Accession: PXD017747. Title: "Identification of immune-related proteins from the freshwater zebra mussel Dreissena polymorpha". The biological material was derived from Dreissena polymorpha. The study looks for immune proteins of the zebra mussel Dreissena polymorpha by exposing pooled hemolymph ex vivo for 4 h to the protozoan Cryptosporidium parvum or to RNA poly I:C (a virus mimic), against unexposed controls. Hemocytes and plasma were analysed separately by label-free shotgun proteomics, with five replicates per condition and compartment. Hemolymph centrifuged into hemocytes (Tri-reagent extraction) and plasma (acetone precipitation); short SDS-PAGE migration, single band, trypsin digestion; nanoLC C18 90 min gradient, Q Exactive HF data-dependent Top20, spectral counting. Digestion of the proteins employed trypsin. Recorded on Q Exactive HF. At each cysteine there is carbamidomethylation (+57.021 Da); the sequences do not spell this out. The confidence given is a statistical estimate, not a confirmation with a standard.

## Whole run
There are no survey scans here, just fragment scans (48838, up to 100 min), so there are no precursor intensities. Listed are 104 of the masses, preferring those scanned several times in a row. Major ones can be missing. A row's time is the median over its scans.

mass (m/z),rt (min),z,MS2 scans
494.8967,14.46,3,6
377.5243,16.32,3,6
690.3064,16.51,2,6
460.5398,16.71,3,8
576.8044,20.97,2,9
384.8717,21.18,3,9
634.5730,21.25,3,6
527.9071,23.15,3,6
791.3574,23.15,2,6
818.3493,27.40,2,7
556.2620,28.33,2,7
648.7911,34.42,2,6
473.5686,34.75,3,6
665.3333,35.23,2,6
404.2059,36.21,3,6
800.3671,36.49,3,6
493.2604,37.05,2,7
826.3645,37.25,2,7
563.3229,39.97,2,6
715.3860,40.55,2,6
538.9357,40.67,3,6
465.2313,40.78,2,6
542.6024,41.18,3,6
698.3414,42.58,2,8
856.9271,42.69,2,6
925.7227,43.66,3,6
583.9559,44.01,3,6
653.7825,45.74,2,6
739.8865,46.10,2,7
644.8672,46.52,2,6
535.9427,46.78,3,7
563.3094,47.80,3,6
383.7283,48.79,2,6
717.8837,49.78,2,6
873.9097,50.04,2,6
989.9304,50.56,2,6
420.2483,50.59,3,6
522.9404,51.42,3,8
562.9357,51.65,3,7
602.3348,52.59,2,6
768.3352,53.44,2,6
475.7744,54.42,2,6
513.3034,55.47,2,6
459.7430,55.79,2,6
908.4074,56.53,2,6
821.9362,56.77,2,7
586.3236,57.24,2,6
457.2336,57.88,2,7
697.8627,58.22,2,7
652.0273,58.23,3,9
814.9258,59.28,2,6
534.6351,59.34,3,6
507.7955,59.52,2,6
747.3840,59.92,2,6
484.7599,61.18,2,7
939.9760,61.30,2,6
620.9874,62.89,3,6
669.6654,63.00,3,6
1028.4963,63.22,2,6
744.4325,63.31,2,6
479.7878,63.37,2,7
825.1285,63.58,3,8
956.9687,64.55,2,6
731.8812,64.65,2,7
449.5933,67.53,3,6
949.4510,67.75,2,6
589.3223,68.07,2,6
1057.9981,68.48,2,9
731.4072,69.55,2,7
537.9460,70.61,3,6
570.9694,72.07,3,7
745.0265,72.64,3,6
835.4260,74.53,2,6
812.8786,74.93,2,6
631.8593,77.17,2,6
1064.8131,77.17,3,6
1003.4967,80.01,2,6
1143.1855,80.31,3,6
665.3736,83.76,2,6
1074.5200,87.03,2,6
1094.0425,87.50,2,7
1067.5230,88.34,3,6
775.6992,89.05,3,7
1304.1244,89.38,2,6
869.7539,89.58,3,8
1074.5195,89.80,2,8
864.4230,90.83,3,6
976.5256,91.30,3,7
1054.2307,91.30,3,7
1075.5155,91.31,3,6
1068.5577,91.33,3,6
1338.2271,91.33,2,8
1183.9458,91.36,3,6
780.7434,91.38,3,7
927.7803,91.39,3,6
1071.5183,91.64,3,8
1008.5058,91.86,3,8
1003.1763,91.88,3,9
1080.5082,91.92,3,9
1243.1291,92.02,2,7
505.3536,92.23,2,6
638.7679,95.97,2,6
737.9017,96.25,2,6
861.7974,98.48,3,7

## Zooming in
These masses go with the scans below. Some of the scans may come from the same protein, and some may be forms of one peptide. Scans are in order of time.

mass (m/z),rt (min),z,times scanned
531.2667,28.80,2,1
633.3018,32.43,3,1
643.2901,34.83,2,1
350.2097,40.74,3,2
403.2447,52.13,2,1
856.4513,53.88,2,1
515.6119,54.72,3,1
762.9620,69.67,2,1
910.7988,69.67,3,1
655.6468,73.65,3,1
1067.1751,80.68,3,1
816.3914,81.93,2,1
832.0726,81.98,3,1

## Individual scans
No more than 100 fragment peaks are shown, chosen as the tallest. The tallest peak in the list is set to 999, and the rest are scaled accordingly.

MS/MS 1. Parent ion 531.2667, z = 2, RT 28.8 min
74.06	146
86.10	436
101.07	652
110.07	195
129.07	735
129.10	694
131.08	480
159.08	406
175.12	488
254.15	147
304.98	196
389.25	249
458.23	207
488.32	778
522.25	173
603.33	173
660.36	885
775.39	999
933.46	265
Ions assigned: 74.06 = T immonium, 86.10 = L/I immonium, 101.07 = a2, 129.07 = b2, 131.08 = internal-GT-CO, 159.08 = internal-GT, 175.12 = y1, 389.25 = y3, 458.23 = y9-H2O 2+, 488.32 = y4, 522.25 = p-H2O 2+, 660.36 = y6, 775.39 = y7, 933.46 = y9
Suggested sequence: GAGTDGN(+0.98)VTIR
Reliability: firm, 98%
Source protein: EGF-like domain-containing protein (DPMN_152553, A0A9D4J7F9)

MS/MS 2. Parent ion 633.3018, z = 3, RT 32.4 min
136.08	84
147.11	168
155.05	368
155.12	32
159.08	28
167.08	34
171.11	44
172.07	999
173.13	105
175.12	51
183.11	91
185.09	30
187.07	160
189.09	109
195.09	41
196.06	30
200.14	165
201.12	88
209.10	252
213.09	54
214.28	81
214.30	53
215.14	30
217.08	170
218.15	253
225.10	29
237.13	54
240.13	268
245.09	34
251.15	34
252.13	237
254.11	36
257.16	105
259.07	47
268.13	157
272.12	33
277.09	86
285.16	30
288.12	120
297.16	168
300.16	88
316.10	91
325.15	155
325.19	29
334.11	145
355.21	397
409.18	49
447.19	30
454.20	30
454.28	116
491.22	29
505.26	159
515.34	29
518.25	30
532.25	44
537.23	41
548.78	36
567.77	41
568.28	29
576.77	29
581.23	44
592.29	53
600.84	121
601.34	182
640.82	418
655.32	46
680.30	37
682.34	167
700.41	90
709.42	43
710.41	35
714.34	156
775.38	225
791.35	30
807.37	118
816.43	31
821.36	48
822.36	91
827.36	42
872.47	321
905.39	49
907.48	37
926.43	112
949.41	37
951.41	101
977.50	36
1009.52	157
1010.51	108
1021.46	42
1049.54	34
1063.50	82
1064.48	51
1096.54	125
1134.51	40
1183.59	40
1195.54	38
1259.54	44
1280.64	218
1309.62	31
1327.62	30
Ions assigned: 147.11 = y1, 155.05 = b2-NH3, 159.08 = internal-GE-CO, 167.08 = internal-PS-H2O, 171.11 = internal-LG, 172.07 = b2, 185.09 = internal-PS, 187.07 = internal-GE, 195.09 = internal-HG, 200.14 = y2-H2O, 201.12 = y2-NH3, 209.10 = internal-HA, 218.15 = y2, 225.10 = internal-SH, 237.13 = internal-VH, 245.09 = internal-M(+15.99)P, 257.16 = a3, 259.07 = internal-EM(+15.99)-H2O, 268.13 = b3-NH3, 277.09 = internal-EM(+15.99), 285.16 = b3, 300.16 = internal-LGE, 316.10 = internal-GEM(+15.99)-H2O, 325.15 = b4-NH3, 334.11 = internal-GEM(+15.99), 355.21 = y3, 409.18 = internal-PSSH, 447.19 = internal-LGEM(+15.99), 454.20 = b5-NH3, 454.28 = y4, 505.26 = y9 2+, 548.78 = y10 2+, 581.23 = internal-PSSHGD, 592.29 = y11 2+, 601.34 = y5, 640.82 = y12 2+, 682.34 = y13-CH4SO 2+, 700.41 = y6, 714.34 = y13 2+, 807.37 = y15 2+, 872.47 = y8, 1009.52 = y9, 1096.54 = y10, 1183.59 = y11, 1280.64 = y12
Suggested sequence: GNLGEM(+15.99)PSSHGDVFVHAK
Reliability: firm, 99%
Source protein: Dyp-type peroxidase C-terminal domain-containing protein (DPMN_065845, A0A9D4BSD4)

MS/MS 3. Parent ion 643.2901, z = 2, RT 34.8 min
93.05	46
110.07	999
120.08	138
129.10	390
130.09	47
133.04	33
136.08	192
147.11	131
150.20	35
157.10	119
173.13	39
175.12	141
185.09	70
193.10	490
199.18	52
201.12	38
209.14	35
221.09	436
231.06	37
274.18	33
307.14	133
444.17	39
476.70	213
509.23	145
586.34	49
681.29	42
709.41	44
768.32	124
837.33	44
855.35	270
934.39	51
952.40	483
Ions assigned: 129.10 = y1-H2O, 130.09 = y1-NH3, 133.04 = C(cam) immonium, 136.08 = Y immonium, 147.11 = y1, 157.10 = internal-PS-CO, 185.09 = internal-PS, 193.10 = a2, 221.09 = b2, 307.14 = y2, 444.17 = internal-PSSGD, 476.70 = y9 2+, 509.23 = y4, 681.29 = y6, 768.32 = y7, 837.33 = y8-H2O, 855.35 = y8, 934.39 = y9-H2O, 952.40 = y9
Suggested sequence: GYLPSSGDTTCK
Reliability: firm, 99%
Source protein: EGF-like domain-containing protein (DPMN_152553, A0A9D4J7F9)

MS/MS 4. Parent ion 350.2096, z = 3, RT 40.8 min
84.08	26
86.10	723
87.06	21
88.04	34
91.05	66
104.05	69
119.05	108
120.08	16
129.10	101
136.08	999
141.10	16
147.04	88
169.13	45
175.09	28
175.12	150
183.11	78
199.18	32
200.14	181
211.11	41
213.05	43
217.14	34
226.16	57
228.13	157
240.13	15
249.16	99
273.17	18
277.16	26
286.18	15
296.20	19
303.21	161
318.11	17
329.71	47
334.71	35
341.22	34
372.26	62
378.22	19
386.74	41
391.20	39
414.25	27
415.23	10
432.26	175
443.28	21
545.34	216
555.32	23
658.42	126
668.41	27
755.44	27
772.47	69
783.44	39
Ions assigned: 84.08 = K-NH3 immonium, 86.10 = L/I immonium, 87.06 = N immonium, 136.08 = Y immonium, 175.12 = y1, 200.14 = internal-LN-CO, 228.13 = internal-LN, 249.16 = a2, 273.17 = y4 2+, 277.16 = b2, 286.18 = y2-NH3, 303.21 = y2, 329.71 = y5 2+, 341.22 = internal-LNL, 378.22 = y6-NH3 2+, 386.74 = y6 2+, 391.20 = b3, 414.25 = y3-H2O, 415.23 = y3-NH3, 432.26 = y3, 443.28 = y7 2+, 545.34 = y4, 658.42 = y5, 755.44 = y6-NH3, 772.47 = y6
Suggested sequence: YLNLIEKR
Reliability: firm, 99%
Source protein: Glutathione S-transferase (DPMN_004073, A0A9D4MPN1)

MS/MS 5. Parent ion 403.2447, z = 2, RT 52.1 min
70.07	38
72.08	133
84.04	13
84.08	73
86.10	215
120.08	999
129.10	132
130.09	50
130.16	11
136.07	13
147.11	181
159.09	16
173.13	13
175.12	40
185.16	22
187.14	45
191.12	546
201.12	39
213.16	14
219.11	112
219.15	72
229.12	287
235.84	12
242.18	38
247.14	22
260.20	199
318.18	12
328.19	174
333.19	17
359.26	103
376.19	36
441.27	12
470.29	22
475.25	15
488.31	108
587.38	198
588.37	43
Ions assigned: 72.08 = V immonium, 84.04 = E-H2O immonium, 84.08 = K-NH3 immonium, 86.10 = L/I immonium, 120.08 = F immonium, 129.10 = y1-H2O, 130.09 = y1-NH3, 147.11 = y1, 185.16 = internal-VL-CO, 191.12 = a2, 201.12 = internal-VE-CO, 213.16 = internal-VL, 219.11 = b2, 219.15 = internal-FV-CO, 229.12 = internal-VE, 242.18 = y2-H2O, 247.14 = internal-FV, 260.20 = y2, 318.18 = b3, 328.19 = internal-VEV, 359.26 = y3, 376.19 = internal-FVE, 441.27 = internal-VEVL, 470.29 = y4-H2O, 488.31 = y4, 587.38 = y5
Suggested sequence: AFVEVLK
Reliability: good, 95%
Source protein: Peptidase C14 caspase domain-containing protein (DPMN_182361, A0A9D4I2I5)

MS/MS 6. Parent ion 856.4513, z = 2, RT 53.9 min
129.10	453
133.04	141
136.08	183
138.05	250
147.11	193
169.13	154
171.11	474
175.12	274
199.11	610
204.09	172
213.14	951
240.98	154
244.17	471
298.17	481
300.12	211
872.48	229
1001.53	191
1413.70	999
Ions assigned: 129.10 = y1-H2O, 147.11 = y1, 171.11 = a2, 199.11 = b2, 244.17 = y2, 298.17 = b3, 300.12 = internal-PSD, 872.48 = y8, 1001.53 = y9, 1413.70 = y13
Suggested sequence: TPVPSDIEIAQSQTPK with an M+1 precursor
Reliability: good, 90%
Source protein: C-1-tetrahydrofolate synthase, cytoplasmic (DPMN_089028, A0A9D4KVM2)

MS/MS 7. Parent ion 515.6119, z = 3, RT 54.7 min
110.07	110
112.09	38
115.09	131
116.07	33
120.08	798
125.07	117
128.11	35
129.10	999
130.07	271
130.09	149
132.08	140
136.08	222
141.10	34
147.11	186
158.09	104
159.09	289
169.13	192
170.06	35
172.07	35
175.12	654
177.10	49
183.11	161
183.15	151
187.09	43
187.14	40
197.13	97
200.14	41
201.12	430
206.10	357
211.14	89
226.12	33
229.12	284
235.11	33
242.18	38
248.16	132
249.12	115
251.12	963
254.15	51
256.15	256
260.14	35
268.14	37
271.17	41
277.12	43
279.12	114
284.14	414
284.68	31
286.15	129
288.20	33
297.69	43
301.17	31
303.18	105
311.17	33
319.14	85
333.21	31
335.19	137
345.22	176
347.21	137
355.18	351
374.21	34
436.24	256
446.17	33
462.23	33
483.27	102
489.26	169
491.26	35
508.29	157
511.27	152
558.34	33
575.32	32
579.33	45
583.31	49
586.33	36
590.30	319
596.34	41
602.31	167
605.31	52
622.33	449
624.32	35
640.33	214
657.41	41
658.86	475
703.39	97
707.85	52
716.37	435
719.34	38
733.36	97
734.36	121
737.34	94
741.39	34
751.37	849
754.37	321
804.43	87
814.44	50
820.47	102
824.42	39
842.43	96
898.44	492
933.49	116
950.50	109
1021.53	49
Ions assigned: 112.09 = R-NH3 immonium, 158.09 = y1-NH3, 159.09 = W immonium, 175.12 = y1, 201.12 = a2, 229.12 = b2, 286.15 = y2-NH3, 303.18 = y2, 489.26 = y3, 590.30 = y4, 602.31 = y9 2+, 658.86 = y10 2+, 703.39 = y5, 707.85 = y11-NH3 2+, 716.37 = y11 2+, 741.39 = b6, 804.43 = y6, 814.44 = a7, 824.42 = b7-H2O, 842.43 = b7, 933.49 = y7
Suggested sequence: LDINRETITWQR
Reliability: firm, 99%
Source protein: C-1-tetrahydrofolate synthase, cytoplasmic (DPMN_089028, A0A9D4KVM2)

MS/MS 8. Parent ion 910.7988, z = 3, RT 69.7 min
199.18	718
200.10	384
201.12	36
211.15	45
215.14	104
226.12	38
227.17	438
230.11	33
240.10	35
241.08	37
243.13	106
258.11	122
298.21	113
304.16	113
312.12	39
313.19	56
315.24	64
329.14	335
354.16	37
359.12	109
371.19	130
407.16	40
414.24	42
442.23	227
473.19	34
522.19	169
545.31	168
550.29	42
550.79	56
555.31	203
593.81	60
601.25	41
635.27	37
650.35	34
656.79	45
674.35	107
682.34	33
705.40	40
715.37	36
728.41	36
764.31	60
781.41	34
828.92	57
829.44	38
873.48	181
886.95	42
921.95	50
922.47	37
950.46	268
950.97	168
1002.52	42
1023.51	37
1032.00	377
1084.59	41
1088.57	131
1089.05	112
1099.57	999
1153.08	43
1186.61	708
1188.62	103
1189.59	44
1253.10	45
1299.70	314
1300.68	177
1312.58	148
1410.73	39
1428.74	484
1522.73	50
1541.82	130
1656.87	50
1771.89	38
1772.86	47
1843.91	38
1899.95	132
Ions assigned: nothing assigned
Suggested sequence: no reliable match

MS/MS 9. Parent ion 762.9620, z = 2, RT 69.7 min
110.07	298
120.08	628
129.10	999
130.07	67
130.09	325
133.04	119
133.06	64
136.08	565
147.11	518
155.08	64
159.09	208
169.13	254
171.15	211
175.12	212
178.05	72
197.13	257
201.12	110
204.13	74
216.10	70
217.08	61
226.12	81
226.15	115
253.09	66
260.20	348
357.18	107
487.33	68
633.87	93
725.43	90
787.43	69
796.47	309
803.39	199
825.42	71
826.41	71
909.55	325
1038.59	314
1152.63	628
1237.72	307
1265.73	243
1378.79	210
Ions assigned: 129.10 = y1-H2O, 130.09 = y1-NH3, 147.11 = y1, 260.20 = y2, 357.18 = internal-NEL, 487.33 = y4, 725.43 = b6, 796.47 = b7, 909.55 = b8, 1038.59 = b9, 1152.63 = b10, 1237.72 = a11, 1265.73 = b11, 1378.79 = b12
Suggested sequence: VLRNELALENLLK
Reliability: fair, 75%

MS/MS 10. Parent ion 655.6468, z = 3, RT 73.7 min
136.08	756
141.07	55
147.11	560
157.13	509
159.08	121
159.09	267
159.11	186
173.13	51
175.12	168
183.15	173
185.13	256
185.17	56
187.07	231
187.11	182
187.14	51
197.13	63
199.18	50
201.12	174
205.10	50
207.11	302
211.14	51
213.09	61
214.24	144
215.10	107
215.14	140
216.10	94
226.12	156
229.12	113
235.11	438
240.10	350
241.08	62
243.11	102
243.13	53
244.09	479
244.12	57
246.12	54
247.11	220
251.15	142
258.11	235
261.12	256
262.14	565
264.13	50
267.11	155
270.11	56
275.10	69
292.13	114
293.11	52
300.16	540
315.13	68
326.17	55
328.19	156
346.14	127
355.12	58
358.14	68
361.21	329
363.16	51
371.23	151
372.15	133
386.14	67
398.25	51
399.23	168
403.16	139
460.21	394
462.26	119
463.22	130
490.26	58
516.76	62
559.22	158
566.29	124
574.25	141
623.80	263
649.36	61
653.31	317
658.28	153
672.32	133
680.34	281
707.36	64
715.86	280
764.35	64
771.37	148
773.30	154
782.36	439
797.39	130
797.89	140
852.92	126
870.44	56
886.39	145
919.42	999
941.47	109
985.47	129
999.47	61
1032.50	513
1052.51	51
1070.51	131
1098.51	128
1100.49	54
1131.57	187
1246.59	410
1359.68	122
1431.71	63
Ions assigned: 136.08 = Y immonium, 147.11 = y1, 157.13 = internal-AL-CO, 159.08 = internal-GE-CO, 185.13 = internal-AL, 187.07 = internal-GE, 187.11 = internal-DV-CO, 201.12 = internal-LD-CO, 207.11 = internal-YA-CO, 215.10 = internal-DV, 216.10 = a3, 229.12 = internal-LD, 235.11 = internal-YA, 240.10 = internal-EQ-H2O, 244.09 = b3, 251.15 = internal-IH, 258.11 = internal-EQ, 262.14 = y2, 264.13 = internal-QY-CO, 267.11 = internal-HE, 275.10 = internal-EY-H2O, 292.13 = internal-QY, 293.11 = internal-EY, 300.16 = internal-ALD, 315.13 = internal-GEQ, 328.19 = internal-LDV, 355.12 = b4-NH3, 361.21 = y3, 363.16 = internal-QYA, 372.15 = b4, 399.23 = internal-ALDV, 460.21 = y7 2+, 463.22 = internal-YALD, 490.26 = y4, 516.76 = y8 2+, 559.22 = internal-HEYE, 566.29 = y9 2+, 623.80 = y10 2+, 653.31 = y5, 680.34 = y11 2+, 715.86 = y12 2+, 782.36 = y6, 797.39 = y13 2+, 797.89 = y13 2+ isotope, 852.92 = y14-NH3 2+, 919.42 = y7, 1032.50 = y8, 1131.57 = y9, 1246.59 = y10, 1359.68 = y11
Suggested sequence: GGEQYALDVIHEYEVDK
Reliability: fair, 75%

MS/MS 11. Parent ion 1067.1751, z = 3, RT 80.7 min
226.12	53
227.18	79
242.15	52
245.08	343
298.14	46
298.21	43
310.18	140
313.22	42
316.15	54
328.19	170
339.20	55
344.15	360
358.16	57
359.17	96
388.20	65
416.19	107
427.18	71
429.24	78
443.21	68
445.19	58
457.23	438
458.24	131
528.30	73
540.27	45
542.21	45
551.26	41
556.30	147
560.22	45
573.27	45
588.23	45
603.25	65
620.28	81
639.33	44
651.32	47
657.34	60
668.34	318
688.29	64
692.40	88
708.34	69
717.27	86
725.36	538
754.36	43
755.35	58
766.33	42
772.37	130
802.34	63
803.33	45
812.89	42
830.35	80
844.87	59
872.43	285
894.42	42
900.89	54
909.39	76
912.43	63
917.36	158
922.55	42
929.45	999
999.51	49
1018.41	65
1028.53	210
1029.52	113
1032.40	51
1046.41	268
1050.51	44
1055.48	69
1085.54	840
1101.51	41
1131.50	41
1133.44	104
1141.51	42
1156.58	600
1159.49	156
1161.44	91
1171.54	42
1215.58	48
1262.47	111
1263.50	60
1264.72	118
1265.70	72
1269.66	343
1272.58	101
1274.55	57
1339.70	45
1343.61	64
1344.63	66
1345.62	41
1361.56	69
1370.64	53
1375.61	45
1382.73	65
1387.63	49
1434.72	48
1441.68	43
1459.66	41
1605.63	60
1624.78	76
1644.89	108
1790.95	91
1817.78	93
Ions assigned: 227.18 = internal-IL, 242.15 = internal-LAG, 245.08 = internal-DE, 298.14 = internal-VTD-H2O, 298.21 = internal-ILA, 310.18 = y2, 316.15 = internal-VTD, 328.19 = b3, 344.15 = internal-VDE, 359.17 = internal-PNF, 416.19 = internal-FGPN, 429.24 = a4, 443.21 = internal-VDEV, 445.19 = internal-DEVT, 457.23 = b4, 458.24 = internal-PTMK, 528.30 = a5, 556.30 = b5, 573.27 = internal-PTMKD, 639.33 = b6-H2O, 651.32 = y5-NH3, 657.34 = b6, 668.34 = y5, 688.29 = internal-PTMKDD, 708.34 = y6-NH3, 725.36 = y6, 754.36 = b7-H2O, 772.37 = b7, 844.87 = b15 2+, 872.43 = y7, 900.89 = b16-NH3 2+, 909.39 = b16 2+, 912.43 = y8-NH3, 929.45 = y8, 1028.53 = y9, 1085.54 = y10, 1101.51 = b10, 1156.58 = y11, 1269.66 = y12, 1344.63 = b12, 1459.66 = b13, 1817.78 = b16
Suggested sequence: LVDEVTDPTMKDDNDEILAGVGFGPNFYK
Reliability: firm, 99%
Source protein: Dyp-type peroxidase C-terminal domain-containing protein (DPMN_065845, A0A9D4BSD4)

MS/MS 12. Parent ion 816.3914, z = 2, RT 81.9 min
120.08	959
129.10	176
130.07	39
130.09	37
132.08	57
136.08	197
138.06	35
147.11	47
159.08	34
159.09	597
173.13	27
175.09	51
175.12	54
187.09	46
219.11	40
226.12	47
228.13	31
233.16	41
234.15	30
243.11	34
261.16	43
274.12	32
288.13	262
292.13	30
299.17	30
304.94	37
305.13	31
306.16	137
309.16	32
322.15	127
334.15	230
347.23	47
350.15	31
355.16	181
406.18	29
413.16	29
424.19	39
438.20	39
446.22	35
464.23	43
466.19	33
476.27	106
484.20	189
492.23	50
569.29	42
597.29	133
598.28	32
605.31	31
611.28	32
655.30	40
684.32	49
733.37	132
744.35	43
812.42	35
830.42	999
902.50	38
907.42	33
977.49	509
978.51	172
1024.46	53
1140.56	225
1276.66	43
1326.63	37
Ions assigned: 120.08 = F immonium, 129.10 = y1-H2O, 130.09 = y1-NH3, 136.08 = Y immonium, 147.11 = y1, 159.08 = b2, 159.09 = W immonium, 226.12 = internal-PGA, 234.15 = y2, 288.13 = b3-H2O, 322.15 = internal-WY-CO, 334.15 = internal-FW, 347.23 = y3, 350.15 = internal-WY, 355.16 = internal-PGAE, 476.27 = y4, 484.20 = internal-PGAEE, 492.23 = b4, 597.29 = internal-PGAEEL, 605.31 = y5, 655.30 = b5, 733.37 = y7, 812.42 = y8-H2O, 830.42 = y8, 977.49 = y9, 1140.56 = y10, 1326.63 = y11
Suggested sequence: GTFWYFPGAEELSK
Reliability: firm, 99%
Source protein: Dyp-type peroxidase C-terminal domain-containing protein (DPMN_065845, A0A9D4BSD4)

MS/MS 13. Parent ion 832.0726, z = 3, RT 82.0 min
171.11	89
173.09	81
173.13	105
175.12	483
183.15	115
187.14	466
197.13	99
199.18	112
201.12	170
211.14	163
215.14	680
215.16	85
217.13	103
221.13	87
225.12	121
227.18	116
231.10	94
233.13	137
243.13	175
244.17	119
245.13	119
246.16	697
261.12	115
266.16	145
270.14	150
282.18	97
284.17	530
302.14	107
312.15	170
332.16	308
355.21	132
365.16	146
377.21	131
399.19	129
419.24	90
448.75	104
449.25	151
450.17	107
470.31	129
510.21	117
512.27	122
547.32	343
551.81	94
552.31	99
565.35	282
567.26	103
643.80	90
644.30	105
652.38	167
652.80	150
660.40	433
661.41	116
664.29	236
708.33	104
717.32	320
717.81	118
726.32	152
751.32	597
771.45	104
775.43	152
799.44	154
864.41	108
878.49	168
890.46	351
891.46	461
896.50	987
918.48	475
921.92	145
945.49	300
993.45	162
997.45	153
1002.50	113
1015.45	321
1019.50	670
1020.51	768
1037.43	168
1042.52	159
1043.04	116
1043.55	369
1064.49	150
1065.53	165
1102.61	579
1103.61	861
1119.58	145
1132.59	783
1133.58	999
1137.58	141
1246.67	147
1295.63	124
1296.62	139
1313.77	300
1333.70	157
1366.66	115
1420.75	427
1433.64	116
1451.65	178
Ions assigned: nothing assigned
Suggested sequence: no reliable match

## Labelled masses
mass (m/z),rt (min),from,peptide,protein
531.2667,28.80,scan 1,GAGTDGN(+0.98)VTIR,EGF-like domain-containing protein (A0A9D4J7F9)
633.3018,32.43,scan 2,GNLGEM(+15.99)PSSHGDVFVHAK,Dyp-type peroxidase C-terminal domain-containing protein (A0A9D4BSD4)
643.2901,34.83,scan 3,GYLPSSGDTTCK,EGF-like domain-containing protein (A0A9D4J7F9)
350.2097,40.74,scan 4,YLNLIEKR,Glutathione S-transferase (A0A9D4MPN1)
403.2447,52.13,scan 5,AFVEVLK,Peptidase C14 caspase domain-containing protein (A0A9D4I2I5)
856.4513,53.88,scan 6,TPVPSDIEIAQSQTPK with an M+1 precursor,"C-1-tetrahydrofolate synthase, cytoplasmic (A0A9D4KVM2)"
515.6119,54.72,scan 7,LDINRETITWQR,"C-1-tetrahydrofolate synthase, cytoplasmic (A0A9D4KVM2)"
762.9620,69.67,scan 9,VLRNELALENLLK (uncertain),-
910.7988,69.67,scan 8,unassigned,-
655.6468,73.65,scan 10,GGEQYALDVIHEYEVDK (uncertain),-
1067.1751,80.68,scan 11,LVDEVTDPTMKDDNDEILAGVGFGPNFYK,Dyp-type peroxidase C-terminal domain-containing protein (A0A9D4BSD4)
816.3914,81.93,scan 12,GTFWYFPGAEELSK,Dyp-type peroxidase C-terminal domain-containing protein (A0A9D4BSD4)
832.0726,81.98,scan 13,unassigned,-

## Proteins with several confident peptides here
- Scans 1 and 3: 2 peptides of EGF-like domain-containing protein (DPMN_152553, A0A9D4J7F9). These scans cover residues 194-205 and 232-242 of its 409 residues.
- Scans 2, 11 and 12: 3 peptides of Dyp-type peroxidase C-terminal domain-containing protein (DPMN_065845, A0A9D4BSD4). These scans cover residues 120-148, 165-182 and 369-382 of its 384 residues.
- Scans 6 and 7: 2 peptides of C-1-tetrahydrofolate synthase, cytoplasmic (DPMN_089028, A0A9D4KVM2). These scans cover residues 235-250 and 442-453 of its 856 residues.